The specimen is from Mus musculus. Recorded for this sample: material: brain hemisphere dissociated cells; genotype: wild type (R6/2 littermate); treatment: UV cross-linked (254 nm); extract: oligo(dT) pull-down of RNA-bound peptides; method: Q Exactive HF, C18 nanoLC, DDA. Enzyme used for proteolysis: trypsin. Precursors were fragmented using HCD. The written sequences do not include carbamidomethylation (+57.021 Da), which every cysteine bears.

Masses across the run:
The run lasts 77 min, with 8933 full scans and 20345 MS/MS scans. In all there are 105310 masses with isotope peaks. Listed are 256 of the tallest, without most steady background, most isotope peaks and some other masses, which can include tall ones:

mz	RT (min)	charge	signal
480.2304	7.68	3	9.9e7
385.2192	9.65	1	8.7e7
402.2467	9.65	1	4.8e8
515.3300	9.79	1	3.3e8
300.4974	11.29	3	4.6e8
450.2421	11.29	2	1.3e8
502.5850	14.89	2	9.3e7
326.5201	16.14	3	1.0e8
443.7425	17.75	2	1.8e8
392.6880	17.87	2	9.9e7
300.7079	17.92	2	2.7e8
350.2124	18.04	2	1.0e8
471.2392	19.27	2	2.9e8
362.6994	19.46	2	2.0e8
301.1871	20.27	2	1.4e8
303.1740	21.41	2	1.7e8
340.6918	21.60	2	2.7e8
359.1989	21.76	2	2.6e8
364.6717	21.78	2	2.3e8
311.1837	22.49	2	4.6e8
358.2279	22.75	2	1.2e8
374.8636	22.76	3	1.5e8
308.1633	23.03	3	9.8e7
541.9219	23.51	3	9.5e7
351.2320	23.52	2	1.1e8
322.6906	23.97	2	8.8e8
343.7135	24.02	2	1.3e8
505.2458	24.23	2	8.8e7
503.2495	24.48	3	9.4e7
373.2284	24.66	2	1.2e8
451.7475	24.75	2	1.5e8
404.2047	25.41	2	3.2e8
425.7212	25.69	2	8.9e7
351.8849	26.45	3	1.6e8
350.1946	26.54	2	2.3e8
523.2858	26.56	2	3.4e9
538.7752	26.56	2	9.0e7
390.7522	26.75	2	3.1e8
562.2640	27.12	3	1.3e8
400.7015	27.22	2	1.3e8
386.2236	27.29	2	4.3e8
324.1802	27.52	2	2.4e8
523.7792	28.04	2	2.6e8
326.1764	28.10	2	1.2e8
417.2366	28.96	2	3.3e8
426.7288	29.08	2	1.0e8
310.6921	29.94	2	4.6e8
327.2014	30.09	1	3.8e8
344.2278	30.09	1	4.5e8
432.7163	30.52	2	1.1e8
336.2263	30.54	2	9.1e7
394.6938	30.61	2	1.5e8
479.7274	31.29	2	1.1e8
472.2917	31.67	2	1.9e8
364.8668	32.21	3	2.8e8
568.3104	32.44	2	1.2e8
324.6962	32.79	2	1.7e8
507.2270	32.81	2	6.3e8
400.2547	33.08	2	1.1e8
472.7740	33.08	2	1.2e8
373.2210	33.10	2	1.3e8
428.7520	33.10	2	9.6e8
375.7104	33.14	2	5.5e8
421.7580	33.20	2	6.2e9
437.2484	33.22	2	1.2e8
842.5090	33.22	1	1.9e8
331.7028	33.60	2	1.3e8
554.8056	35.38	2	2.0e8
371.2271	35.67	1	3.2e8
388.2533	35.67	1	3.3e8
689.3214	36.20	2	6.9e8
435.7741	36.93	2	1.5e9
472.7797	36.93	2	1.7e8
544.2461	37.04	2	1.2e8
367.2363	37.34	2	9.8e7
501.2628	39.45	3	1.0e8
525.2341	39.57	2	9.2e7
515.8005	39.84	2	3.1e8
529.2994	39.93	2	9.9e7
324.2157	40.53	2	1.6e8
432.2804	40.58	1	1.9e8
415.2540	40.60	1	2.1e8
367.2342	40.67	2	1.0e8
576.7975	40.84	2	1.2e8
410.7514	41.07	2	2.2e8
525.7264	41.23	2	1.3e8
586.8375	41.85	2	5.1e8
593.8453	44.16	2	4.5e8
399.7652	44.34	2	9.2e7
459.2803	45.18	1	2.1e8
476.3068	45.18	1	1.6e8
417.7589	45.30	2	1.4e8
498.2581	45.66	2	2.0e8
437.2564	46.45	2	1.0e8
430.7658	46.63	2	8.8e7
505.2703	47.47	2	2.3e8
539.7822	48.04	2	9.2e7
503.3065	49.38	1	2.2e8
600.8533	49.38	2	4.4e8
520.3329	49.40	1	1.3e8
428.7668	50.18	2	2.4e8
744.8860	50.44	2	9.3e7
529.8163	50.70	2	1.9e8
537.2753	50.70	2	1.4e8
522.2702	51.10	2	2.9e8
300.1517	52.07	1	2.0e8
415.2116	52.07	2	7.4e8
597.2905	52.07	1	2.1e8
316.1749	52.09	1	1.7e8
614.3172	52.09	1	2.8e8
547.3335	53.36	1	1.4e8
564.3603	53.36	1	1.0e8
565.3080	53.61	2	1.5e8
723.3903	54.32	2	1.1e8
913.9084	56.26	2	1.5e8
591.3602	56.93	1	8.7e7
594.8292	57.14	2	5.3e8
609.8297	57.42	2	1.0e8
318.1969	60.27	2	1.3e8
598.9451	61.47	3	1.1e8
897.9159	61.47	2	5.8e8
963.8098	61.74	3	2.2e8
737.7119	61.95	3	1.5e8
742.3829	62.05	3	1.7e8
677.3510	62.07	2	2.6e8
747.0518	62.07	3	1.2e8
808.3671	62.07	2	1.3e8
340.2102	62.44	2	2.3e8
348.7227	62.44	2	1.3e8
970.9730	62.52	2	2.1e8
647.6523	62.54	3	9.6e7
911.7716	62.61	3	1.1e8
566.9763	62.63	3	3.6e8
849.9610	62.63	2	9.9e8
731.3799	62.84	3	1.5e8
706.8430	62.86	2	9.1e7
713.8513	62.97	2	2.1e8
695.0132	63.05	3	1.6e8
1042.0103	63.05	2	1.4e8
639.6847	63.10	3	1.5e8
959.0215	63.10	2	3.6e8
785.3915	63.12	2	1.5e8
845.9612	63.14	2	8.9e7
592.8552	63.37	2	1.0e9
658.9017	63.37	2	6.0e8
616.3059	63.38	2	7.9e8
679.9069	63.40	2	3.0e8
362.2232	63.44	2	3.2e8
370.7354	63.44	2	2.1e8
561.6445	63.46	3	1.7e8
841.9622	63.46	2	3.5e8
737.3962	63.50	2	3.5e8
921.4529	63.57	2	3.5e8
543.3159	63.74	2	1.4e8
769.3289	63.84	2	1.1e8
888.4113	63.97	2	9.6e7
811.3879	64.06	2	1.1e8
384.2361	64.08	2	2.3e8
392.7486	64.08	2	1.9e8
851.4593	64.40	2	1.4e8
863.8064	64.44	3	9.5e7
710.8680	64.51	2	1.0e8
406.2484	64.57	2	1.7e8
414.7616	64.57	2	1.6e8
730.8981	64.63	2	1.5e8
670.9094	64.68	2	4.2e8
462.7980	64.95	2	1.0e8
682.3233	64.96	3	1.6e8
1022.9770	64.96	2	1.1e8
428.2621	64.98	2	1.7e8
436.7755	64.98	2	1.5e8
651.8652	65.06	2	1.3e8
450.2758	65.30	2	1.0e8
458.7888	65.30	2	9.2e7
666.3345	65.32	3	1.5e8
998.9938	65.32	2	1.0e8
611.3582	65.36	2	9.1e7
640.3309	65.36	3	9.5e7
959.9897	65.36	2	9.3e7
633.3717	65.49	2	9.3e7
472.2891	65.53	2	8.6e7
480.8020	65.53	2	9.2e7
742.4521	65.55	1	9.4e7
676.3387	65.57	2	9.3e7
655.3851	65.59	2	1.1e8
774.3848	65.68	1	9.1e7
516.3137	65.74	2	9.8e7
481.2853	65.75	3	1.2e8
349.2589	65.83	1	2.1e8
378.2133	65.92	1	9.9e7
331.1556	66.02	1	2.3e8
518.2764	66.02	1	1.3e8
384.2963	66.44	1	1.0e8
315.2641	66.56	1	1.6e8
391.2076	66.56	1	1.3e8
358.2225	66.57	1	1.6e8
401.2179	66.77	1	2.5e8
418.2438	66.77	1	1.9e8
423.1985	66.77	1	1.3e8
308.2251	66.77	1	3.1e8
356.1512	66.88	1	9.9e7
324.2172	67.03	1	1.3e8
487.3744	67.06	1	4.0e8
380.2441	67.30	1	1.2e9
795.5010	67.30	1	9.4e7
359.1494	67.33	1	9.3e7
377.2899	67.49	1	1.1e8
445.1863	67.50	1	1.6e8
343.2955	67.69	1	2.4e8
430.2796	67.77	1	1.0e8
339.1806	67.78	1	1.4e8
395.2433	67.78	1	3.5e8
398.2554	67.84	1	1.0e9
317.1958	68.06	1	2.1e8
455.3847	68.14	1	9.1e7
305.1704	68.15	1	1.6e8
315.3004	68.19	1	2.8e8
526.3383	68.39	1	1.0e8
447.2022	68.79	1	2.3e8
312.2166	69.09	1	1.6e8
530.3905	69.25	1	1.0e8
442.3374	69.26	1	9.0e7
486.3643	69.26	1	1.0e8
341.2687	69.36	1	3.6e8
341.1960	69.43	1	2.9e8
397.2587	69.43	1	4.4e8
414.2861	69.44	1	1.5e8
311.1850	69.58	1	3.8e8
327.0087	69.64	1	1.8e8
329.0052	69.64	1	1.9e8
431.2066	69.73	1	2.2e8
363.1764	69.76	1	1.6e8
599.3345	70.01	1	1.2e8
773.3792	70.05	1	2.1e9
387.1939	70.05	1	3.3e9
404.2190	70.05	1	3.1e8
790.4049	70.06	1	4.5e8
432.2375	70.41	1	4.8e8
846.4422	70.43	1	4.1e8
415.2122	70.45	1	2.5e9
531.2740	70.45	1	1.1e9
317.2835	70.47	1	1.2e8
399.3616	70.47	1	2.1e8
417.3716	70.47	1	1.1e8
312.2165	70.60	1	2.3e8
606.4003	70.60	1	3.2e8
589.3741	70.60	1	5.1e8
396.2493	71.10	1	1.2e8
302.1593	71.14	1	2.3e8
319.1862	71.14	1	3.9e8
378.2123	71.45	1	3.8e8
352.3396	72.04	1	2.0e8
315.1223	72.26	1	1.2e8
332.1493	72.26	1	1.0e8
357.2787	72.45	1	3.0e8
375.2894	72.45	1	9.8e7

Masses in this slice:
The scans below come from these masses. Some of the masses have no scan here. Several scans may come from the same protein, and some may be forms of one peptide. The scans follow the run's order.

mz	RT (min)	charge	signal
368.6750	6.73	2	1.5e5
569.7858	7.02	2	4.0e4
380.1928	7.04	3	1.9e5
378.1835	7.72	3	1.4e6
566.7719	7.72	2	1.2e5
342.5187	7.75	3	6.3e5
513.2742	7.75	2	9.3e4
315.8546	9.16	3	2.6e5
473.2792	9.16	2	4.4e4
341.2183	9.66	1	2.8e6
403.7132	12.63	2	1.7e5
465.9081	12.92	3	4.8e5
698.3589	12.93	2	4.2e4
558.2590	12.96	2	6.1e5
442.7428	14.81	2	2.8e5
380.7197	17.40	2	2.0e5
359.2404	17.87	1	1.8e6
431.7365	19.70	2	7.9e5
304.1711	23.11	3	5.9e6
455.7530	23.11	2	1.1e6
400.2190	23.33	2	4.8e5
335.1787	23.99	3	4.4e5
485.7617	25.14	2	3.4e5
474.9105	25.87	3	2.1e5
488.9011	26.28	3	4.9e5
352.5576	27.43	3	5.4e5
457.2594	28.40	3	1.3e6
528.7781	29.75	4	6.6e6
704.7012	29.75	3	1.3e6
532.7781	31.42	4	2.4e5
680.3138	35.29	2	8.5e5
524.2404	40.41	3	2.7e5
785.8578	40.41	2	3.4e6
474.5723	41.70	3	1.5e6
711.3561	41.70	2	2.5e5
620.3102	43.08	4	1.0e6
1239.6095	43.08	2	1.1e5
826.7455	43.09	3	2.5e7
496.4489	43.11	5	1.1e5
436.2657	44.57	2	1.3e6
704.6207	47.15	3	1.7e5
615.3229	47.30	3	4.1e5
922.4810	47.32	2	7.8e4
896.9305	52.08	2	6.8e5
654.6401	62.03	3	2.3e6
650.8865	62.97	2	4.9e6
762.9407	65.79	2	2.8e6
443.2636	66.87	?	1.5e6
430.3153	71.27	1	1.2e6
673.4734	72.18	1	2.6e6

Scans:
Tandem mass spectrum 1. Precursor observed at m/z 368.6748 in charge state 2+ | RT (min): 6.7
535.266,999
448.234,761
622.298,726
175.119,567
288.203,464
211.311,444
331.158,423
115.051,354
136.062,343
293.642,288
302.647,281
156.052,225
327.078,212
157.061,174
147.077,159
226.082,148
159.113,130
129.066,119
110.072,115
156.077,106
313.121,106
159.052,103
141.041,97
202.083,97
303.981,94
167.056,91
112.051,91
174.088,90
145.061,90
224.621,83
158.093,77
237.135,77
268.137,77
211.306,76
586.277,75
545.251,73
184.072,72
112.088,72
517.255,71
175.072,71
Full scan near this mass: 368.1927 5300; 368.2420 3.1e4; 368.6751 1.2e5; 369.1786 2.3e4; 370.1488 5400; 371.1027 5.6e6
Peak assignments: Imm-R-NH3 at 112.088, b2 at 115.051, internal GS at 145.061, internal SS-CO at 147.077, internal SS-H2O at 157.061, y1-NH3 at 158.093, a3 at 174.088, internal SS at 175.072, y1 at 175.119, b3-H2O at 184.072, b3 at 202.083, y4++ at 268.137, y2 at 288.203, y5-H2O++ at 302.647, y6-H2O++ at 331.158, y3 at 448.234, y4-H2O at 517.255, y4 at 535.266, y5 at 622.298
Possible sequences: {"GGSSCLR": 0.95}
From: CUGBP Elav-like family member 4 (Celf4, Q7TSY6)

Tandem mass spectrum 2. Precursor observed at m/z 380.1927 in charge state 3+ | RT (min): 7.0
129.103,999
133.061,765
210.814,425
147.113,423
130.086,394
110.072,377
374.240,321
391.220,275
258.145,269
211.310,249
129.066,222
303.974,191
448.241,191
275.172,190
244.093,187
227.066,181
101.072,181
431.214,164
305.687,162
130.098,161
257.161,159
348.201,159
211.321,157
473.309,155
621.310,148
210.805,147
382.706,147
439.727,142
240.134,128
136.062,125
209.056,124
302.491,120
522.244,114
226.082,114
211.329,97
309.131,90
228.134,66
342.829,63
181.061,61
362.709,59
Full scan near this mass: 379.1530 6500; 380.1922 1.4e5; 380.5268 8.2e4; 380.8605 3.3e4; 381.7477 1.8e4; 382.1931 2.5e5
Peak assignments: Imm-Q at 101.072, Imm-H at 110.072, y1-H2O at 129.103, y1-NH3 at 130.086, y1 at 147.113, b2-H2O at 226.082, b2-NH3 at 227.066, internal VQ at 228.134, b2 at 244.093, y2-H2O at 257.161, y2-NH3 at 258.145, y2 at 275.172, y5++ at 305.687, internal GNH at 309.131, y6++ at 362.709, y3 at 374.240, y7-NH3++ at 382.706, y7++ at 391.220, y8-NH3++ at 439.727, y8++ at 448.241, y4 at 473.309
Possible sequences: {"DQNGNHVVQK": 0.99}
From: Pumilio homolog 1 (Pum1, Q80U78) (or a close relative)

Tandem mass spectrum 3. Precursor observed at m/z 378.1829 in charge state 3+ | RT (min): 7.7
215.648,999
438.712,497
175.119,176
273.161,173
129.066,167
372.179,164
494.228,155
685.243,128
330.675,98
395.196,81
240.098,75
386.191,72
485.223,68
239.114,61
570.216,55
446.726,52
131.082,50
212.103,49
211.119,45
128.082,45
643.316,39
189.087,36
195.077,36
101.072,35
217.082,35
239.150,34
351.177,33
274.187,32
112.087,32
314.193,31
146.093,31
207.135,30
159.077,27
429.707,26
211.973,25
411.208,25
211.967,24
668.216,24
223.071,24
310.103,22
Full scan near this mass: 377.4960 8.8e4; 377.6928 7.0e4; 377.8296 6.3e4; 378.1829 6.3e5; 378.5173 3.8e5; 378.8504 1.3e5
Peak assignments: a1 at 101.072, Imm-R-NH3 at 112.087, y1 at 175.119, internal SE-CO at 189.087, y3-NH3++ at 207.135, y3++ at 215.648, internal SE at 217.082, b2-H2O at 239.114, b2-NH3 at 240.098, y4++ at 273.161, y2-NH3 at 314.193, y5++ at 330.675, parent-H2O+++ at 372.179, y6-H2O++ at 386.191, y6++ at 395.196, y7-H2O++ at 429.707, y7++ at 438.712, y8-NH3++ at 494.228, b5-H2O at 570.216, y5-NH3 at 643.316, b6-H2O at 685.243
Possible sequences: {"QQSEDDVRR": 0.99}
From: CUGBP Elav-like family member 4 (Celf4, Q7TSY6)

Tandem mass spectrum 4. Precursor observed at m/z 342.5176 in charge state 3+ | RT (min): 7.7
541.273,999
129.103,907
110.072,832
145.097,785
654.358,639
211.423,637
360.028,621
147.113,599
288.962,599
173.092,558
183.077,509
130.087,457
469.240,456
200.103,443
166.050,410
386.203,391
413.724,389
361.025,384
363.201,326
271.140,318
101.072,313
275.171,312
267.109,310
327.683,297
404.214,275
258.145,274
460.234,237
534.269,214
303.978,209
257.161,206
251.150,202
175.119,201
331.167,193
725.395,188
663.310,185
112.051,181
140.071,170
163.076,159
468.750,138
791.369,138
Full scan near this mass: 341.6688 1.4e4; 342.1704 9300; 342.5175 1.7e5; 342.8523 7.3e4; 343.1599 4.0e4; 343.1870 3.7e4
Peak assignments: Imm-Q at 101.072, Imm-H at 110.072, y1-H2O at 129.103, y1-NH3 at 130.087, internal TA-CO at 145.097, y1 at 147.113, internal TA at 173.092, b2-NH3 at 183.077, b2 at 200.103, internal LH at 251.150, y2-H2O at 257.161, y2-NH3 at 258.145, internal HE at 267.109, y4++ at 271.140, y2 at 275.171, y5++ at 327.683, y6++ at 363.201, y3-H2O at 386.203, y3 at 404.214, y7++ at 413.724, y8-H2O++ at 468.750, y8-NH3++ at 469.240, y4 at 541.273, y5 at 654.358, y6 at 725.395
Possible sequences: {"AQTALHEQK": 0.99}
From: a variant or close relative of CUGBP Elav-like family member 4 (Celf4, Q7TSY6)

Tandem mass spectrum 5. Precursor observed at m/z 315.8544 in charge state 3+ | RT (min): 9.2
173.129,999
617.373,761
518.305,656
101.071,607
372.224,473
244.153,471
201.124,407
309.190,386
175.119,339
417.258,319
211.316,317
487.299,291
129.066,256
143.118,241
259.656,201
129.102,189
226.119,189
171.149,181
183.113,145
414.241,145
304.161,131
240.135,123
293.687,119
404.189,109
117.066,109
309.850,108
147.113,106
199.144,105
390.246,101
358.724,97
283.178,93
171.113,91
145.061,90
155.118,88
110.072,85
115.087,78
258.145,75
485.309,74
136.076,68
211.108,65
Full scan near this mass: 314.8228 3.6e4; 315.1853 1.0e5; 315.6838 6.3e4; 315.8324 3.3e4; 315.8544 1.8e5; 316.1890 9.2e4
Peak assignments: a2 at 101.071, b2 at 129.066, y1 at 175.119, internal VTG-H2O at 240.135, internal VTG at 258.145, y5++ at 259.656, y6++ at 309.190, parent-H2O+++ at 309.850, y7++ at 358.724, y4 at 417.258, y5 at 518.305, y6 at 617.373
Possible sequences: {"GATVVTGGKR": 0.99}
From: Succinate-semialdehyde dehydrogenase, mitochondrial (Aldh5a1, Q8BWF0)

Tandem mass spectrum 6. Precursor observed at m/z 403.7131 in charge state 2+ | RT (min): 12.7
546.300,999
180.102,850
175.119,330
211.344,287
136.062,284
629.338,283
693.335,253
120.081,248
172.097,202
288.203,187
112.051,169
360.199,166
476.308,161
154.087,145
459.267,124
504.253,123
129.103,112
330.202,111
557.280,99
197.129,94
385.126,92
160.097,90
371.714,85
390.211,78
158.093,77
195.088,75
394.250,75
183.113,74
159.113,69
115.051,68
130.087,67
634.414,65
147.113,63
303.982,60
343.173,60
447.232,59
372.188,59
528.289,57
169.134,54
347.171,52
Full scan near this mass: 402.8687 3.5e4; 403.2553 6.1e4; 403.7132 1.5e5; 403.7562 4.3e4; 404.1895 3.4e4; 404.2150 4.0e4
Peak assignments: y1-NH3 at 158.093, y1 at 175.119, b2-CH4SO at 197.129, y3-NH3 at 343.173, y6++ at 347.171, y3 at 360.199, parent-CH4SO++ at 371.714, internal SVAN at 372.188, b4 at 447.232, y4 at 459.267, y5-H2O at 528.289, y5 at 546.300, y6-CH4SO at 629.338, y6 at 693.335
Possible sequences: {"IM(+15.99)SVANR": 0.99}
From: Triple functional domain protein (Trio, Q0KL02)

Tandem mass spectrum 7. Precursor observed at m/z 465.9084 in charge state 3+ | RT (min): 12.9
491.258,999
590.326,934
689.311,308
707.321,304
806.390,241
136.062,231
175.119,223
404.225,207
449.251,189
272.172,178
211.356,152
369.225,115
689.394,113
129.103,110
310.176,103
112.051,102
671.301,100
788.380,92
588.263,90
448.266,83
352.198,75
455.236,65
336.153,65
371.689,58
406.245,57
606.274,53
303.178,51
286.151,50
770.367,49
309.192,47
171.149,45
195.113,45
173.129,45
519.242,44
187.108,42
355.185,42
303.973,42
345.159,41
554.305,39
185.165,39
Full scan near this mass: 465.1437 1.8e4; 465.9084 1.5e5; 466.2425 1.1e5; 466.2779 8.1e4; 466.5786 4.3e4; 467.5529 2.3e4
Peak assignments: y1 at 175.119, internal VS at 187.108, y2-NH3 at 286.151, y2 at 303.178, b7-H2O++ at 345.159, y3 at 404.225, y4 at 491.258, b5 at 519.242, b6-H2O at 588.263, y5 at 590.326, b6 at 606.274, b7-H2O at 689.311, y6 at 689.394, b7 at 707.321, b8-H2O at 788.380, b8 at 806.390
Possible sequences: {"KDTSSSTVVSTQR": 0.99}
From: Cytotoxic granule associated RNA binding protein TIA1 (Tia1, P52912)

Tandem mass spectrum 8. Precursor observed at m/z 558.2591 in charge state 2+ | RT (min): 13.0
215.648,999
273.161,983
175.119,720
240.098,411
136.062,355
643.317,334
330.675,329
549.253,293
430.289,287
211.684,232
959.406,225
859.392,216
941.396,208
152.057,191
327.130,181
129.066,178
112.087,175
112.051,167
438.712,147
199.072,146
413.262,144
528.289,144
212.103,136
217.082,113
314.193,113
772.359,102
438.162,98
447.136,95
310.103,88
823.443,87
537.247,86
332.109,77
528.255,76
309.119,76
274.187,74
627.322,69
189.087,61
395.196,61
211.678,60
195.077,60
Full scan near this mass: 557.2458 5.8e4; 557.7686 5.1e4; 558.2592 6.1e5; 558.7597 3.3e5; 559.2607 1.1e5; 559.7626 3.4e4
Relative to scan 3, this peptide measures about 17.02 Da lighter. The peaks in common include that scan's y1, y4++, y5++, y6++ and y7++.
Peak assignments: Imm-R-NH3 at 112.087, y1 at 175.119, internal SE-CO at 189.087, internal SE-H2O at 199.072, a2 at 212.103, internal SE at 217.082, b2 at 240.098, y4++ at 273.161, b3-H2O at 309.119, b3-NH3 at 310.103, y2-NH3 at 314.193, b3 at 327.130, y5++ at 330.675, internal SED at 332.109, y6++ at 395.196, y3-NH3 at 413.262, y3 at 430.289, b4-H2O at 438.162, y7++ at 438.712, internal SEDD at 447.136, y4-NH3 at 528.289, parent-H2O++ at 549.253, y5-NH3 at 643.317, y6-NH3 at 772.359, y7-NH3 at 859.392, b8 at 941.396
Possible sequences: {"(-17.03)-QQSEDDVRR": 0.99}
From: CUGBP Elav-like family member 4 (Celf4, Q7TSY6)

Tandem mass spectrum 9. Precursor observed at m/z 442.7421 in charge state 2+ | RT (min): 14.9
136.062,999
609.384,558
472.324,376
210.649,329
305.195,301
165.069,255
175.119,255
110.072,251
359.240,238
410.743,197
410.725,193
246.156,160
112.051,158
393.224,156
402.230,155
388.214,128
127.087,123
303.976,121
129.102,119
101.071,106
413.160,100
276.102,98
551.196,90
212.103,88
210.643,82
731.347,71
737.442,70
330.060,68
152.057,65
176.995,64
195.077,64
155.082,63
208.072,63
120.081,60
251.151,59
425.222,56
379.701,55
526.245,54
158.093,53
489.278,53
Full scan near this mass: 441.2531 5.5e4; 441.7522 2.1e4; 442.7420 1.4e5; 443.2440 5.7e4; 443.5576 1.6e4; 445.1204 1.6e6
Peak assignments: Imm-Q at 101.071, Imm-H at 110.072, y1-NH3 at 158.093, y1 at 175.119, b2-CH4SO at 212.103, y2 at 246.156, b2 at 276.102, y5++ at 305.195, y3 at 359.240, parent-CH4SO++ at 410.743, b3 at 413.160, y4 at 472.324, b4 at 526.245, y5 at 609.384, y6 at 737.442
Possible sequences: {"M(+15.99)QHLIAR": 0.99}
From: Pyruvate kinase PKM (Pkm, P52480)

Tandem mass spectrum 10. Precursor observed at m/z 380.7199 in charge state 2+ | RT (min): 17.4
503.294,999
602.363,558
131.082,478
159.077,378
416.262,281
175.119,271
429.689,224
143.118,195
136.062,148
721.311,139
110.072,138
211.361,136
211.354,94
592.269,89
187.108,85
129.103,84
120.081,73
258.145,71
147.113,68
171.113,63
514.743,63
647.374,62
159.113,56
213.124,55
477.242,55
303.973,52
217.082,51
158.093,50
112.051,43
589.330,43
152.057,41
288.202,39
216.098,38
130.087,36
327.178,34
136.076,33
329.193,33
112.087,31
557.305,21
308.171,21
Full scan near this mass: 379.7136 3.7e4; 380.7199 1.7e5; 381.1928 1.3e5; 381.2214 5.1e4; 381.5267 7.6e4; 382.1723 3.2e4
Peak assignments: Imm-R-NH3 at 112.087, a2 at 131.082, internal AV-CO at 143.118, y1-NH3 at 158.093, b2 at 159.077, internal VS-CO at 159.113, internal AV at 171.113, y1 at 175.119, internal VS at 187.108, internal SGA at 216.098, b3 at 258.145, y2 at 288.202, y4 at 416.262, y5 at 503.294, y6 at 602.363
Possible sequences: {"SAVSGAIR": 0.95}
From: Protein unc-13 homolog A (Unc13a, Q4KUS2) (or a close relative)

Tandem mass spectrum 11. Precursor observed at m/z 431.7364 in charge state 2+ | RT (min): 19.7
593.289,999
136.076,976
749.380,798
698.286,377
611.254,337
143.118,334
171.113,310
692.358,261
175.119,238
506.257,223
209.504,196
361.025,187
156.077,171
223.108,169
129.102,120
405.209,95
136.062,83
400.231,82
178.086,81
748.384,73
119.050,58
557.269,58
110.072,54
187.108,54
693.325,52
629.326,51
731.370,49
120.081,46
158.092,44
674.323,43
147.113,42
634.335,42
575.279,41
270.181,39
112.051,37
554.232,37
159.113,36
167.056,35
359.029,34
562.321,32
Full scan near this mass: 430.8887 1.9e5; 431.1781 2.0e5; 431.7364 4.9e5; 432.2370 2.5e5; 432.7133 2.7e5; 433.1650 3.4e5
Peak assignments: a2 at 143.118, y1-NH3 at 158.092, internal VS-CO at 159.113, b2 at 171.113, y1 at 175.119, internal VS at 187.108, b3 at 270.181, y3 at 405.209, y4 at 506.257, y5-H2O at 575.279, y5 at 593.289, y6 at 692.358, y7-H2O at 731.370, y7 at 749.380
Possible sequences: {"LGVSTTER": 0.99}
From: Methionine--tRNA ligase, mitochondrial (Mars2, Q499X9)

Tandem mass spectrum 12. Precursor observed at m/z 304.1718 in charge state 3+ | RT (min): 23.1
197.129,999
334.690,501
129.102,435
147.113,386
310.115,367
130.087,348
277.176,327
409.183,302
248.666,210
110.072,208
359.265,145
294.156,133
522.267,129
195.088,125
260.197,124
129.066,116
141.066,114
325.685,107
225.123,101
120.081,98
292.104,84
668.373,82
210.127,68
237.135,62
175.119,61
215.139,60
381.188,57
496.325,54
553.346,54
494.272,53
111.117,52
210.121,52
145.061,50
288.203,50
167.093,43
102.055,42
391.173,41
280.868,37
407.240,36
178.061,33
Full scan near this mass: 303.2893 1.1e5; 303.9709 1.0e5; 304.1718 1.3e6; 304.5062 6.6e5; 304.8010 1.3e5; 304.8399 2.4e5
Peak assignments: a1 at 102.055, Imm-H at 110.072, y1-H2O at 129.102, y1-NH3 at 130.087, y1 at 147.113, internal GH-CO at 167.093, internal GH at 195.088, a2 at 215.139, b2-H2O at 225.123, internal HV at 237.135, y4++ at 248.666, y2 at 260.197, y5++ at 277.176, internal GHV at 294.156, internal DGH at 310.115, y6-H2O++ at 325.685, y6++ at 334.690, y3 at 359.265, internal GHVL at 407.240, internal DGHV at 409.183, y4 at 496.325, y5 at 553.346, y6 at 668.373
Possible sequences: {"ELDGHVLK": 0.99}
From: Pumilio homolog 1 (Pum1, Q80U78) (or a close relative)

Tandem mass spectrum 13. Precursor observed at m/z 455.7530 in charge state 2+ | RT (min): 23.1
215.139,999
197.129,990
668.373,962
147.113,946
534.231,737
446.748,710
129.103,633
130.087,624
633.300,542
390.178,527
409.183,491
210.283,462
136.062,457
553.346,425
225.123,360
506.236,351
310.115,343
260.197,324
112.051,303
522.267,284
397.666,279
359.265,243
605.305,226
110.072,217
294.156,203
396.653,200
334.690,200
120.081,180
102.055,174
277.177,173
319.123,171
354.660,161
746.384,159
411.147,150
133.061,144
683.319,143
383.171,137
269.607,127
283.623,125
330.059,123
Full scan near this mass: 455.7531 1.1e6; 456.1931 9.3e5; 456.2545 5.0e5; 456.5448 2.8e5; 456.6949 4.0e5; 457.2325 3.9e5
Same neutral mass as scan 12, at another charge and at about the same time. Shared peaks include scan 12's y1, y2, y3, y5, y5++, y6 and y6++.
Peak assignments: a1 at 102.055, Imm-H at 110.072, y1-H2O at 129.103, y1-NH3 at 130.087, y1 at 147.113, a2 at 215.139, b2-H2O at 225.123, y2 at 260.197, y5++ at 277.177, internal GHV at 294.156, internal DGH at 310.115, y6++ at 334.690, y3 at 359.265, internal DGHV at 409.183, parent-H2O++ at 446.748, b5-H2O at 534.231, y5 at 553.346, b6-H2O at 633.300, y6 at 668.373, b7-H2O at 746.384
Possible sequences: {"ELDGHVLK": 0.99}
From: Pumilio homolog 1 (Pum1, Q80U78) (or a close relative)

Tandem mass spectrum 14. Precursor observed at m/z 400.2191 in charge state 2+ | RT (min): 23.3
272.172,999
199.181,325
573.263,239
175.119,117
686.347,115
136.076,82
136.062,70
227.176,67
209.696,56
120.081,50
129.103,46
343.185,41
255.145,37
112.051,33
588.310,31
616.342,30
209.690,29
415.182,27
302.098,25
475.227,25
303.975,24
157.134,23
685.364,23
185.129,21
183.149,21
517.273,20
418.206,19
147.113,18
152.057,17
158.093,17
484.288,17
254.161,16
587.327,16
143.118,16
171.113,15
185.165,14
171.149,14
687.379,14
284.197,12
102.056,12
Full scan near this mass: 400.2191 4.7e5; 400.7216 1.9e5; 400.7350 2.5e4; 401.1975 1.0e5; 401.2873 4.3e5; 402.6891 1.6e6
Peak assignments: Imm-E at 102.056, internal LG-CO at 143.118, y1-NH3 at 158.093, internal LG at 171.113, y1 at 175.119, a2 at 199.181, b2 at 227.176, y2-H2O at 254.161, y2-NH3 at 255.145, y2 at 272.172, b3 at 284.197, internal GED at 302.098, internal LGED at 415.182, y5 at 573.263, y6 at 686.347
Possible sequences: {"ILGEDPR": 0.98}
From: Putative E3 ubiquitin-protein ligase UNKL (Unkl, Q5FWH2)

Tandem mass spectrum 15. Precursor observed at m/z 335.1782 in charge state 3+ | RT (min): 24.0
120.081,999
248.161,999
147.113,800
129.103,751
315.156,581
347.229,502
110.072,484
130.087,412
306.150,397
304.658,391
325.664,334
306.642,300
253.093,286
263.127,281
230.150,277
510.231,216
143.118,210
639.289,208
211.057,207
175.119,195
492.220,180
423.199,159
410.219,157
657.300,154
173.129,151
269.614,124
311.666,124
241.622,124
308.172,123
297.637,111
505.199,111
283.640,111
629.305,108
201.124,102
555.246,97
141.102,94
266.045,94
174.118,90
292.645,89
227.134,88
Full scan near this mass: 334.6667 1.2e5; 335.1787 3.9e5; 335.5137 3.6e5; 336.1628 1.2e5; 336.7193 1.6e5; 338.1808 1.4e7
Peak assignments: Imm-H at 110.072, Imm-F at 120.081, y1-H2O at 129.103, y1-NH3 at 130.087, a2 at 143.118, y1 at 147.113, internal VT-CO at 173.129, y3++ at 174.118, internal VT at 201.124, y2-H2O at 230.150, y2 at 248.161, internal HD at 253.093, b3 at 308.172, y3 at 347.229, b4 at 423.199, b5-H2O at 492.220, b5 at 510.231, a6 at 629.305, b6-H2O at 639.289, b6 at 657.300
Possible sequences: {"GIHDSFVTK": 0.99}
From: Succinate-semialdehyde dehydrogenase, mitochondrial (Aldh5a1, Q8BWF0)

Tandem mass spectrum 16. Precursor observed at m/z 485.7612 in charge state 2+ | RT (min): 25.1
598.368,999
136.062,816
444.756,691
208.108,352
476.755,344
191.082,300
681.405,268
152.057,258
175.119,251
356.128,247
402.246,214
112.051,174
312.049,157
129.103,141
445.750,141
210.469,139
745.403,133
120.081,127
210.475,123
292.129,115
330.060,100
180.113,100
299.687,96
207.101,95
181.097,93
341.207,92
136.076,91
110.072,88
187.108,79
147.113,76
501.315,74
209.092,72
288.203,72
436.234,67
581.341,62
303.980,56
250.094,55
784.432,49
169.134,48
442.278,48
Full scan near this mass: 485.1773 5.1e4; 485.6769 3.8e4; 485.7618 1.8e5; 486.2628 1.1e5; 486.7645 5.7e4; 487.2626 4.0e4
Peak assignments: y1 at 175.119, b2-H2O at 208.108, b2-NH3 at 209.092, y2 at 288.203, y5++ at 299.687, b3-NH3 at 356.128, y3 at 402.246, parent-H2O++ at 476.755, y4 at 501.315, y5-NH3 at 581.341, y5 at 598.368, y6-CH4SO at 681.405, y6 at 745.403
Possible sequences: {"QPM(+15.99)PVNIR": 0.99}
From: Chromatin target of PRMT1 protein (Chtop, Q9CY57)

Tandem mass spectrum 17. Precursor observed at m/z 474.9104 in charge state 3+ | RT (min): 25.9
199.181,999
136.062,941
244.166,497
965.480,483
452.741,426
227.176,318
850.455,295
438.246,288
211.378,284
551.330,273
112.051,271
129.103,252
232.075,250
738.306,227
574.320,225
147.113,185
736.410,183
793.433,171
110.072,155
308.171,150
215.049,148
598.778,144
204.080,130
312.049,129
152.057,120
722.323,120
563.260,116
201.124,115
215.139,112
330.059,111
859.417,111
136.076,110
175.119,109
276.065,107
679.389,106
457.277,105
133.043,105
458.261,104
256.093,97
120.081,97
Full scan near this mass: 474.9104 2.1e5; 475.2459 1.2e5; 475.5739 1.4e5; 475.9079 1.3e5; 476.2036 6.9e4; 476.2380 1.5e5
Peak assignments: Imm-H at 110.072, y1-H2O at 129.103, Imm-C(cam) at 133.043, y1 at 147.113, a2 at 199.181, internal AC-CO at 204.080, b2 at 227.176, internal AC at 232.075, y2 at 244.166, internal CD at 276.065, internal LGH at 308.171, y4 at 438.246, y5 at 551.330, y12++ at 563.260, y13++ at 598.778, y7 at 679.389, y8 at 736.410, y9 at 793.433, y10 at 850.455, y11 at 965.480
Possible sequences: {"IIACDGGGGALGHPK": 0.99}
From: NADH dehydrogenase [ubiquinone] iron-sulfur protein 6, mitochondrial (Ndufs6, P52503)

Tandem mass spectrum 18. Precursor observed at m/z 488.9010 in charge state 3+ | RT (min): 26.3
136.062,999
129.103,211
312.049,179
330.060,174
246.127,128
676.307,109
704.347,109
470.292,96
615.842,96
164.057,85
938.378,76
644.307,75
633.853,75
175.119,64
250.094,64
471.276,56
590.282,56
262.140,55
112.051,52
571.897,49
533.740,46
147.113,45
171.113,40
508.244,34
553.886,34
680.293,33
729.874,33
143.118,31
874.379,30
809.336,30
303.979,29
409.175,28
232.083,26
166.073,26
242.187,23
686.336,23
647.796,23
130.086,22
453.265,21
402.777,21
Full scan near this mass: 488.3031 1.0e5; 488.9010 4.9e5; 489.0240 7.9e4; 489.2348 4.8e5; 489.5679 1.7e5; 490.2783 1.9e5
Peak assignments: y1-H2O at 129.103, y1-NH3 at 130.086, a2 at 143.118, y1 at 147.113, b2 at 171.113, y2 at 262.140, y3 at 409.175, y4 at 508.244, y9++ at 533.740, y10++ at 590.282, y12-CH4SO++ at 644.307, y11++ at 647.796, y12++ at 676.307, y6 at 680.293, y7 at 809.336, y8-CH4SO at 874.379, y8 at 938.378
Possible sequences: {"LGDLKEEGDVM(+15.99)DK": 0.99}
From: Pumilio homolog 1 (Pum1, Q80U78)

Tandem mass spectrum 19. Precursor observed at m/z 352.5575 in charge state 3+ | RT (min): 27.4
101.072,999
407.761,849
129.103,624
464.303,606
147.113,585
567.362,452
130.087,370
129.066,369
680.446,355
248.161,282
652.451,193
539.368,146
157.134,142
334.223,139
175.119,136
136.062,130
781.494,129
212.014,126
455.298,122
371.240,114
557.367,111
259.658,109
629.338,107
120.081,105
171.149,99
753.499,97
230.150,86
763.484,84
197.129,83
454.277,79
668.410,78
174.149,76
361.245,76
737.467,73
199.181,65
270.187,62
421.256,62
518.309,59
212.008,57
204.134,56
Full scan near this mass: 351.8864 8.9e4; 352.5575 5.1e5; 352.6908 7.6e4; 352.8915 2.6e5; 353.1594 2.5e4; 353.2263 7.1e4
Peak assignments: a2 at 101.072, b2 at 129.066, y1-H2O at 129.103, y1-NH3 at 130.087, y1 at 147.113, internal PV at 197.129, y2-H2O at 230.150, y2 at 248.161, y3 at 361.245, internal LTR at 371.240, y7++ at 407.761, internal TRPV at 454.277, y8-H2O++ at 455.298, y8++ at 464.303, y5 at 557.367
Possible sequences: {"GALTRPVLTK": 0.99}
From: Chromatin target of PRMT1 protein (Chtop, Q9CY57)

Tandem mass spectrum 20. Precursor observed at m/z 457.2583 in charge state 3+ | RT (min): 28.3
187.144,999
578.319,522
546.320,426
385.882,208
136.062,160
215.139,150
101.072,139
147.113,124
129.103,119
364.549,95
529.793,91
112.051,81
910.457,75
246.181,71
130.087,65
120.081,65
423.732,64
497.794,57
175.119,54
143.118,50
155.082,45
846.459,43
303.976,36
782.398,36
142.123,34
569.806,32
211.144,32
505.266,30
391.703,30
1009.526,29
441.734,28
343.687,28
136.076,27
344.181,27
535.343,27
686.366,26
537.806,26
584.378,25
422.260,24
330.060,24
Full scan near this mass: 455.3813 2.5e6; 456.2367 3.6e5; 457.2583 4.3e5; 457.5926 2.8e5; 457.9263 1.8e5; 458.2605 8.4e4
Peak assignments: Imm-Q at 101.072, y1-H2O at 129.103, y1-NH3 at 130.087, y1 at 147.113, internal PG at 155.082, a2 at 187.144, internal LP at 211.144, b2 at 215.139, y2 at 246.181, y10+++ at 385.882, y9-CH4SO++ at 497.794, y9++ at 529.793, y10-CH4SO++ at 546.320, y10-NH3++ at 569.806, y10++ at 578.319, y5 at 584.378
Possible sequences: {"TLPGM(+15.99)NRPIQVK": 0.80, "another sequence or form": 0.20}
From: CUGBP Elav-like family member 4 (Celf4, Q7TSY6) (or a close relative), if the peptide is right

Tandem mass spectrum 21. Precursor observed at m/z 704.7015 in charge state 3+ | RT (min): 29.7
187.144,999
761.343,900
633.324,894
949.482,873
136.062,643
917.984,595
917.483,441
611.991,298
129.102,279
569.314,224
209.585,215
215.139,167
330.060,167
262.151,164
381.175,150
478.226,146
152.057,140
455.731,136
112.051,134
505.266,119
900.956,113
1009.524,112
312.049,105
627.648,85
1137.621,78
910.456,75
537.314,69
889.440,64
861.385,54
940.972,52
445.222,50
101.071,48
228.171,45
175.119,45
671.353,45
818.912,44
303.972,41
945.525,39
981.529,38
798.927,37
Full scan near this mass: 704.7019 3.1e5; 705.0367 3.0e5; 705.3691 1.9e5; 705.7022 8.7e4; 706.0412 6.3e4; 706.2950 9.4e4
Peak assignments: Imm-Q at 101.071, y1 at 175.119, a2 at 187.144, b2 at 215.139, internal VK at 228.171, y2 at 262.151, y7++ at 381.175, y8++ at 445.222, y4 at 478.226, y17+++ at 633.324, y7 at 761.343, y14++ at 798.927, y8 at 889.440, y16++ at 900.956, y17-CH4SO++ at 917.483, y17-CH4SO++ iso1 at 917.984, y17-NH3++ at 940.972, y17++ at 949.482
Possible sequences: {"TLPGM(+15.99)NRPIQVKPADSESR": 0.90}
From: CUGBP Elav-like family member 4 (Celf4, Q7TSY6) (or a close relative)

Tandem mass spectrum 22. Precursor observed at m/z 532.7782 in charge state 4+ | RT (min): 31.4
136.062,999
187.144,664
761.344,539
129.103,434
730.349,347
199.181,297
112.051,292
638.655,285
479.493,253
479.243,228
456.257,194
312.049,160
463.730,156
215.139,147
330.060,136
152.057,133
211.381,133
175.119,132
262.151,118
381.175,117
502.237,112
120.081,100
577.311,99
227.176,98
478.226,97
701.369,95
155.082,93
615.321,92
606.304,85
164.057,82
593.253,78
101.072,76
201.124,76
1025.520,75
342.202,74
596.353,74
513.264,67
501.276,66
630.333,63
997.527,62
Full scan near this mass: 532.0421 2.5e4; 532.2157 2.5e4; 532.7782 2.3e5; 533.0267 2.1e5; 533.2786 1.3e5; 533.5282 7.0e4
Peak assignments: Imm-Q at 101.072, y1 at 175.119, a2 at 187.144, b2 at 215.139, y2 at 262.151, y7++ at 381.175, y4 at 478.226, y17++++ at 479.243, y17++++ iso1 at 479.493, y5 at 593.253, y17+++ at 638.655, y7 at 761.344
Possible sequences: {"TLP(+15.99)GM(+15.99)NRPIQVKPADSESR": 0.35, "another sequence or form": 0.65}
From: CUGBP Elav-like family member 4 (Celf4, Q7TSY6) (or a close relative), if the peptide is right

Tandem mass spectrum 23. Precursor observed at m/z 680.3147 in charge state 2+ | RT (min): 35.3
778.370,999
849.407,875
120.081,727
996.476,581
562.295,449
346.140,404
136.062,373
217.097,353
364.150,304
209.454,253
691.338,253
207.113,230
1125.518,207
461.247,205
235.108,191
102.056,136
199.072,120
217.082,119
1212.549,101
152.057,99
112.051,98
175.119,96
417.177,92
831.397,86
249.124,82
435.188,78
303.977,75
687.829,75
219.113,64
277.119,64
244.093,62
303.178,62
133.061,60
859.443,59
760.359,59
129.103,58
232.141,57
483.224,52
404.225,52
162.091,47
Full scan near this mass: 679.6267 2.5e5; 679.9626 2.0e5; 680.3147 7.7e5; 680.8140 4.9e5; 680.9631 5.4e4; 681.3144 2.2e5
Peak assignments: Imm-E at 102.056, Imm-F at 120.081, y1 at 175.119, internal SE-H2O at 199.072, a2 at 207.113, internal SE at 217.082, b2-H2O at 217.097, internal FA at 219.113, y2 at 232.141, b2 at 235.108, internal EF-CO at 249.124, internal EF at 277.119, y3 at 303.178, b3-H2O at 346.140, b3 at 364.150, y4 at 404.225, internal SEFA at 435.188, y5 at 461.247, y6 at 562.295, y7 at 691.338, y8-H2O at 760.359, y8 at 778.370, y9-H2O at 831.397, y9 at 849.407, y10 at 996.476, y11 at 1125.518, y12 at 1212.549
Possible sequences: {"FSEFASETGTAGR": 0.99}
From: Spectrin beta chain (Sptbn4, Q8VIE5)

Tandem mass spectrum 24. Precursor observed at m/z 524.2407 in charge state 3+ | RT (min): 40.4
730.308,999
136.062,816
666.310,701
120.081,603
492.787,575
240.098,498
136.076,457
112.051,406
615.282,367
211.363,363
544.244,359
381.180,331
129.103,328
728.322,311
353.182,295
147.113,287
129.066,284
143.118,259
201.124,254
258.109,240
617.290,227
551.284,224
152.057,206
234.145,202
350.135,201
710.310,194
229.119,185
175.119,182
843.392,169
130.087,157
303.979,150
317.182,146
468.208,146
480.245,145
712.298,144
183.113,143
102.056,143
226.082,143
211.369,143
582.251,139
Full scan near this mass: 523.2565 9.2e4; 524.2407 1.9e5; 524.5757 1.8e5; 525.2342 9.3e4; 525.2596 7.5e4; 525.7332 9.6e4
Peak assignments: a1 at 102.056, y1-H2O at 129.103, y1-NH3 at 130.087, Imm-Y at 136.076, y1 at 147.113, internal LD-CO at 201.124, internal LD at 229.119, y2 at 234.145, b2-H2O at 240.098, b2 at 258.109, y3-CH4SO at 317.182, internal DAY at 350.135, b3-H2O at 353.182, y3 at 381.180, b4-H2O at 468.208, y4-CH4SO at 480.245, y4 at 544.244, y5-CH4SO at 551.284, b5-H2O at 582.251, y5 at 615.282, y6-CH4SO at 666.310, b6-H2O at 710.310, y6-H2O at 712.298, b6 at 728.322, y6 at 730.308, y7 at 843.392
Possible sequences: {"EQLDNQLDAYM(+15.99)SK": 0.99}
From: Chromatin target of PRMT1 protein (Chtop, Q9CY57)

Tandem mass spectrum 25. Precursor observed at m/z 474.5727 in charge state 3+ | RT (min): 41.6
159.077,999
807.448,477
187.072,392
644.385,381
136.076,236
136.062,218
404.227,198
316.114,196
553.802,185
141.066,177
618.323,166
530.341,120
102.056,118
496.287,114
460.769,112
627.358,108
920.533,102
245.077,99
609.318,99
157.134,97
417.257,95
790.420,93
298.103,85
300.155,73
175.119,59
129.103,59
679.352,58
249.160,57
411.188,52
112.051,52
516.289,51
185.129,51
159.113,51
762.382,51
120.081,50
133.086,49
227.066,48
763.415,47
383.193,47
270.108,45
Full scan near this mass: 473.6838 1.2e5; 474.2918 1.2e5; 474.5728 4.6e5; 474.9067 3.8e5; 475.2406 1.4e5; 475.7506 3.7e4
Peak assignments: Imm-E at 102.056, y1-H2O at 129.103, Imm-Y at 136.076, internal AL-CO at 157.134, a2 at 159.077, internal AL at 185.129, b2 at 187.072, internal ED-H2O at 227.066, internal ED at 245.077, b3-H2O at 298.103, internal DAL at 300.155, b3 at 316.114, y6++ at 404.227, y3 at 417.257, y7++ at 460.769, y8++ at 496.287, y4 at 530.341, y9++ at 553.802, y10-H2O++ at 609.318, y10++ at 618.323, y5-NH3 at 627.358, y5 at 644.385, y6-NH3 at 790.420, y6 at 807.448, y7 at 920.533
Possible sequences: {"DAEDALYNLNRK": 0.99}
From: a variant or close relative of Serine/arginine-rich splicing factor 10 (Srsf10, Q9R0U0)

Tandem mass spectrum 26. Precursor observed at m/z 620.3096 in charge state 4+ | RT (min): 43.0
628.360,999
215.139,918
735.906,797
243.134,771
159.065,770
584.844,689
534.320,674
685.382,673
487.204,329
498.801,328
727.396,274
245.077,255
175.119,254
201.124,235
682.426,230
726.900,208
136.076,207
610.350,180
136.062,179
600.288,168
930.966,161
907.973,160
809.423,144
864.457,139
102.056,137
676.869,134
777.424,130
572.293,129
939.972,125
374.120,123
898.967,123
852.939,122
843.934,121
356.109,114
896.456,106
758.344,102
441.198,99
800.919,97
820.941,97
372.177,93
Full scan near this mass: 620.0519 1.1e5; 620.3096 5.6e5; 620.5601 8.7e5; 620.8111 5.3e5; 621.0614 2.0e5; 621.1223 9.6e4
Peak assignments: Imm-E at 102.056, y1 at 175.119, internal IS at 201.124, a2 at 215.139, b2 at 243.134, internal ED at 245.077, internal EED-H2O at 356.109, b3 at 372.177, internal EED at 374.120, b4 at 487.204, y9++ at 498.801, y10++ at 534.320, a5 at 572.293, y11++ at 584.844, b5 at 600.288, y12++ at 628.360, y13-NH3++ at 676.869, y6 at 682.426, y13++ at 685.382, y14-H2O++ at 726.900, y14-NH3++ at 727.396, y14++ at 735.906, y15-CH4SO++ at 777.424, y15++ at 809.423, y16-CH4SO++ at 820.941, y16-H2O++ at 843.934, y16++ at 852.939, y17-CH4SO++ at 864.457, y17++ at 896.456, y18-CH4SO++ at 907.973, y18-H2O++ at 930.966, y18++ at 939.972
Possible sequences: {"LEEDISSSM(+15.99)TNSTAASRPPVTLR": 0.99}
From: Poly(rC)-binding protein 2 (Pcbp2, Q61990)

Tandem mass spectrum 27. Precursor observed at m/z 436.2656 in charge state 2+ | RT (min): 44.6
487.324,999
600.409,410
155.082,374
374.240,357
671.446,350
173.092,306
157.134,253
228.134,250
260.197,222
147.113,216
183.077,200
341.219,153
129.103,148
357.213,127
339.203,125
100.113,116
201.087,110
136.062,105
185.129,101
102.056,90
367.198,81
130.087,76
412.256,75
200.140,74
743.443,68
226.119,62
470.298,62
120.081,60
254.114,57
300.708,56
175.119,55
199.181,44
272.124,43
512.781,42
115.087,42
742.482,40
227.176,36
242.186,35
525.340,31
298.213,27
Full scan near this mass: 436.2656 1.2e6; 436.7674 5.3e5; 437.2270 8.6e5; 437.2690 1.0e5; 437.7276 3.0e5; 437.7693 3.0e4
Peak assignments: a1 at 102.056, y1-H2O at 129.103, y1-NH3 at 130.087, y1 at 147.113, internal AL-CO at 157.134, a2 at 173.092, b2-H2O at 183.077, internal AL at 185.129, internal LL-CO at 199.181, internal LN-CO at 200.140, b2 at 201.087, internal LL at 227.176, internal LN at 228.134, y2-H2O at 242.186, b3-H2O at 254.114, y2 at 260.197, b3 at 272.124, internal ALL at 298.213, y5++ at 300.708, internal LLN at 341.219, y3-NH3 at 357.213, b4-H2O at 367.198, y3 at 374.240, internal ALLN at 412.256, y4-NH3 at 470.298, y4 at 487.324, y5 at 600.409, y6 at 671.446, y7 at 742.482
Possible sequences: {"EAALLNLK": 0.99}
From: Large ribosomal subunit protein mL44 (Mrpl44, Q9CY73)

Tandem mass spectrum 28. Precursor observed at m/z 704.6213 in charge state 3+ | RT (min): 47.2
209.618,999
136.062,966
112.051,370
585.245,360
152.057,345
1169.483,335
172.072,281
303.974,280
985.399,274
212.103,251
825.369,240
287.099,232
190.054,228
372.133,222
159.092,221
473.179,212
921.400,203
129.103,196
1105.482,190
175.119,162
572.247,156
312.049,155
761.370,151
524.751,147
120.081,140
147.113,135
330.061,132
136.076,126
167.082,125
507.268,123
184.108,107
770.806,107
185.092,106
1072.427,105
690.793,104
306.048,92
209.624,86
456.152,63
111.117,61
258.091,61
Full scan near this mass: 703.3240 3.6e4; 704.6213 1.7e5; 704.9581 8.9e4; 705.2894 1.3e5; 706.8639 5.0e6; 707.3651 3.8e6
Peak assignments: Imm-F at 120.081, Imm-W at 159.092, b2 at 172.072, y1 at 175.119, b3 at 287.099, internal CPN at 372.133, b4-NH3 at 456.152, b4 at 473.179, y4 at 507.268, b5 at 572.247, y10++ at 585.245, y12++ at 690.793, y7-CH4SO at 761.370, y13++ at 770.806, y7 at 825.369, y8-CH4SO at 921.400, y8 at 985.399, y9 at 1072.427, y10-CH4SO at 1105.482, y10 at 1169.483
Possible sequences: {"NGDWVCPNPSCGNM(+15.99)NFAR": 0.99}
From: a variant or close relative of RNA-binding protein FUS (Fus, P56959)

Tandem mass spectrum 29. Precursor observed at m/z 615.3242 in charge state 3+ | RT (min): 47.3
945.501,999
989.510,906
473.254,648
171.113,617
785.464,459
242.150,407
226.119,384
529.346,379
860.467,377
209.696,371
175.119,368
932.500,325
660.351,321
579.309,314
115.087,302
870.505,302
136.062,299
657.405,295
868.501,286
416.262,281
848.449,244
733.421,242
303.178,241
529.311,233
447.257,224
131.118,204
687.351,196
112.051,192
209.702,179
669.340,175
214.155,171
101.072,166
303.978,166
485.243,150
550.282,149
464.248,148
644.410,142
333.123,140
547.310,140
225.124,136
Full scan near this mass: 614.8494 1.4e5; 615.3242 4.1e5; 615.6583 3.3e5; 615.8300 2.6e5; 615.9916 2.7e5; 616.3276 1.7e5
Peak assignments: a1 at 101.072, y1 at 175.119, a2 at 214.155, b2-NH3 at 225.124, b2 at 242.150, y2 at 303.178, internal M(+15.99)AN at 333.123, y3 at 416.262, b4-NH3 at 485.243, y4 at 529.346, y9-CH4SO++ at 547.310, y9++ at 579.309, y5 at 657.405, b6-H2O at 669.340, b6 at 687.351, y6 at 785.464, y7-CH4SO at 868.501, y7 at 932.500
Possible sequences: {"QLIM(+15.99)ANPQM(+15.99)QQLIQR": 0.99}
From: Ubiquilin-1 (Ubqln1, Q8R317) (or a close relative)

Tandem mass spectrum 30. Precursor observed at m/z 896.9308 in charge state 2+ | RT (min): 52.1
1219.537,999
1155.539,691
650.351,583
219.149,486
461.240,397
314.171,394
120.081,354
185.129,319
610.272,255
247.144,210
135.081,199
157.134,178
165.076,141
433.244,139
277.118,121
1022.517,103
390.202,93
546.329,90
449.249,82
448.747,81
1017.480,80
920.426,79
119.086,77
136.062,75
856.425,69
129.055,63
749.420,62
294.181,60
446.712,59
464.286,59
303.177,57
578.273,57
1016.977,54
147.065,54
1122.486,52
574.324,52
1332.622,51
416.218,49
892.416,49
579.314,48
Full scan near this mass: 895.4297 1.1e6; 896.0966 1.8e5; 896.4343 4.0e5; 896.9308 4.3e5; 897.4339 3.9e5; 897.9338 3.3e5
Peak assignments: Imm-F at 120.081, a2 at 157.134, b2 at 185.129, internal EF at 277.118, b3 at 314.171, internal LEF at 390.202, a4 at 433.244, b4 at 461.240, a5 at 546.329, b5 at 574.324, y10-CH4SO++ at 578.273, y10++ at 610.272, y7-CH4SO at 856.425, y7 at 920.426, y9 at 1122.486, y10-CH4SO at 1155.539, y10 at 1219.537, y11 at 1332.622
Possible sequences: {"ALEFIPSDQQNEM(+15.99)VR": 0.90}
From: a variant or close relative of Pumilio homolog 1 (Pum1, Q80U78)

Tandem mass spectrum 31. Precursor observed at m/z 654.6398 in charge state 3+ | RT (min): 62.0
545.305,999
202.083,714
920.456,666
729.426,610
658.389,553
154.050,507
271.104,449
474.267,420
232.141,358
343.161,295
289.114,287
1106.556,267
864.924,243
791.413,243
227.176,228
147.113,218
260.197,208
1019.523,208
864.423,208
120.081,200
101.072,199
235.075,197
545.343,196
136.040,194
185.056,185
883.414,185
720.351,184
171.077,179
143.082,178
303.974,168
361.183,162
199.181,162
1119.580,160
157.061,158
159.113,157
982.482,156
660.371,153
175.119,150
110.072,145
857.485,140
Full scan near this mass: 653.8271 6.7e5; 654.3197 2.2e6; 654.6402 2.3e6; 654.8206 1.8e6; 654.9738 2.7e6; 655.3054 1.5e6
Peak assignments: Imm-Q at 101.072, Imm-H at 110.072, Imm-F at 120.081, b2-CH4SO at 171.077, y1 at 175.119, y2 at 232.141, b2 at 235.075, y3 at 361.183, y4 at 474.267, y5 at 545.305, y6 at 658.389, y7 at 729.426, y8 at 857.485, y15++ at 864.423, y15++ iso1 at 864.924, y10 at 1119.580
Possible sequences: {"SM(+15.99)DELNHDFQALALEGR": 0.99}
From: Pumilio homolog 1 (Pum1, Q80U78)

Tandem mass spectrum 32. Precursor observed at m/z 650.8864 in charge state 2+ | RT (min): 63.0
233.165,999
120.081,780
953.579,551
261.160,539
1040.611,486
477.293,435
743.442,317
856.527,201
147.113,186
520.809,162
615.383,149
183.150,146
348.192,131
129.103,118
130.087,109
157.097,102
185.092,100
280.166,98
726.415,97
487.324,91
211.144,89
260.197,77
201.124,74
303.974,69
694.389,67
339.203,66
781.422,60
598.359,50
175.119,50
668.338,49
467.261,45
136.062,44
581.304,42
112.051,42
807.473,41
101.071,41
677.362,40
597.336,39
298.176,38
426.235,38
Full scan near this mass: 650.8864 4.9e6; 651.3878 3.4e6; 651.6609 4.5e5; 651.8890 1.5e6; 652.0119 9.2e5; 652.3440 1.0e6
Peak assignments: Imm-Q at 101.071, Imm-F at 120.081, y1-H2O at 129.103, y1-NH3 at 130.087, y1 at 147.113, internal SP-CO at 157.097, internal PL-CO at 183.150, internal SP at 185.092, internal LS at 201.124, internal PL at 211.144, a2 at 233.165, y2 at 260.197, b2 at 261.160, internal LSP-H2O at 280.166, internal LSP at 298.176, internal PLQ at 339.203, b3 at 348.192, internal SPLQ at 426.235, internal PLQQ at 467.261, y8++ at 477.293, y4 at 487.324, y9++ at 520.809, internal PLQQN at 581.304, y5-NH3 at 598.359, y5 at 615.383, internal PLQQNL at 694.389, y6-NH3 at 726.415, y6 at 743.442, y7 at 856.527, y8 at 953.579, y9 at 1040.611
Possible sequences: {"FLSPLQQNLLK": 0.99}
From: UDP-glucose:glycoprotein glucosyltransferase 1 (Uggt1, Q6P5E4)

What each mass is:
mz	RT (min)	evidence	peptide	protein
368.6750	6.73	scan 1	GGSSCLR	Celf4
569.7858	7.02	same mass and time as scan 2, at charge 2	DQNGNHVVQK	Pum1 (or a close relative)
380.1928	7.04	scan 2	DQNGNHVVQK	Pum1 (or a close relative)
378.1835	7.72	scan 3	QQSEDDVRR	Celf4
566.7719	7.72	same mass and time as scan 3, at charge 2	QQSEDDVRR	Celf4
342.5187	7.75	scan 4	AQTALHEQK	a variant or close relative of Celf4
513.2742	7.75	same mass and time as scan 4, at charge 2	AQTALHEQK	a variant or close relative of Celf4
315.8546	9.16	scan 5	GATVVTGGKR	Aldh5a1
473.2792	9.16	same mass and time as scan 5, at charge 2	GATVVTGGKR	Aldh5a1
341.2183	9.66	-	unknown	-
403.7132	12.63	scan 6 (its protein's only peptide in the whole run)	IM(+15.99)SVANR	Trio (rests on one peptide)
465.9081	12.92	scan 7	KDTSSSTVVSTQR	Tia1
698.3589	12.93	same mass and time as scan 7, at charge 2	KDTSSSTVVSTQR	Tia1
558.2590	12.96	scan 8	(-17.03)-QQSEDDVRR	Celf4
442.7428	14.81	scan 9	M(+15.99)QHLIAR	Pkm
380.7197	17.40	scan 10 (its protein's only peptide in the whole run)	SAVSGAIR	Unc13a (or a close relative) (rests on one peptide)
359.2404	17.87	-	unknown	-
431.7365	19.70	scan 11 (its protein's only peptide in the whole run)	LGVSTTER	Mars2 (rests on one peptide)
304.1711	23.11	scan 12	ELDGHVLK	Pum1 (or a close relative)
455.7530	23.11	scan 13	ELDGHVLK	Pum1 (or a close relative)
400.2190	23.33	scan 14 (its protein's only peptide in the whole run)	ILGEDPR	Unkl (rests on one peptide)
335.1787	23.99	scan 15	GIHDSFVTK	Aldh5a1
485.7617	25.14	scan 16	QPM(+15.99)PVNIR	Chtop
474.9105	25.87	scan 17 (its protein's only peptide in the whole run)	IIACDGGGGALGHPK	Ndufs6 (rests on one peptide)
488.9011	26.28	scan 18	LGDLKEEGDVM(+15.99)DK	Pum1
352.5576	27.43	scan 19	GALTRPVLTK	Chtop
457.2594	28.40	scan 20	TLPGM(+15.99)NRPIQVK (uncertain)	Celf4 (or a close relative), if the peptide is right
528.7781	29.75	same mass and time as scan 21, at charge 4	TLPGM(+15.99)NRPIQVKPADSESR	Celf4 (or a close relative)
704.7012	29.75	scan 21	TLPGM(+15.99)NRPIQVKPADSESR	Celf4 (or a close relative)
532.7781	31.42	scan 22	TLP(+15.99)GM(+15.99)NRPIQVKPADSESR (only a guess)	Celf4 (or a close relative), if the peptide is right
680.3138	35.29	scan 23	FSEFASETGTAGR	Sptbn4
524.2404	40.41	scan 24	EQLDNQLDAYM(+15.99)SK	Chtop
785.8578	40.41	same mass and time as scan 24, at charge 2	EQLDNQLDAYM(+15.99)SK	Chtop
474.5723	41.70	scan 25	DAEDALYNLNRK	a variant or close relative of Srsf10
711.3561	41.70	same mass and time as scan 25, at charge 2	DAEDALYNLNRK	a variant or close relative of Srsf10
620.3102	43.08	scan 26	LEEDISSSM(+15.99)TNSTAASRPPVTLR	Pcbp2
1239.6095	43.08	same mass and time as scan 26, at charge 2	LEEDISSSM(+15.99)TNSTAASRPPVTLR	Pcbp2
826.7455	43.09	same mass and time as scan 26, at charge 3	LEEDISSSM(+15.99)TNSTAASRPPVTLR	Pcbp2
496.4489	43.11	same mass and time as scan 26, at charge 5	LEEDISSSM(+15.99)TNSTAASRPPVTLR	Pcbp2
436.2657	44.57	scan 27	EAALLNLK	Mrpl44
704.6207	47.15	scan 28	NGDWVCPNPSCGNM(+15.99)NFAR	a variant or close relative of Fus
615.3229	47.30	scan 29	QLIM(+15.99)ANPQM(+15.99)QQLIQR	Ubqln1 (or a close relative)
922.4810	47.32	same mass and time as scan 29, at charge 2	QLIM(+15.99)ANPQM(+15.99)QQLIQR	Ubqln1 (or a close relative)
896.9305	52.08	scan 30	ALEFIPSDQQNEM(+15.99)VR	a variant or close relative of Pum1
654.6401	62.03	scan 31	SM(+15.99)DELNHDFQALALEGR	Pum1
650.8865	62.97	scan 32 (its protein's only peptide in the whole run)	FLSPLQQNLLK	Uggt1 (rests on one peptide)
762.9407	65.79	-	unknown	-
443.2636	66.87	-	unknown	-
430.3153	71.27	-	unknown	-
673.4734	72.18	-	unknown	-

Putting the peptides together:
- Scans 1, 3, 4, 8 and 21: 4 peptides of CUGBP Elav-like family member 4 (Celf4, Q7TSY6) or of its close relatives. Scans 20 and 22 may belong here too.
- Scans 2, 12, 13, 18, 30 and 31: 5 peptides of Pumilio homolog 1 (Pum1, Q80U78) or of its close relatives.
- Scans 5 and 15: 2 peptides of Succinate-semialdehyde dehydrogenase, mitochondrial (Aldh5a1, Q8BWF0). These scans cover residues 339-347 and 391-400 of its 523 residues.
- Scans 16, 19 and 24: 3 peptides of Chromatin target of PRMT1 protein (Chtop, Q9CY57). These scans cover residues 31-38 and 205-227 of its 249 residues.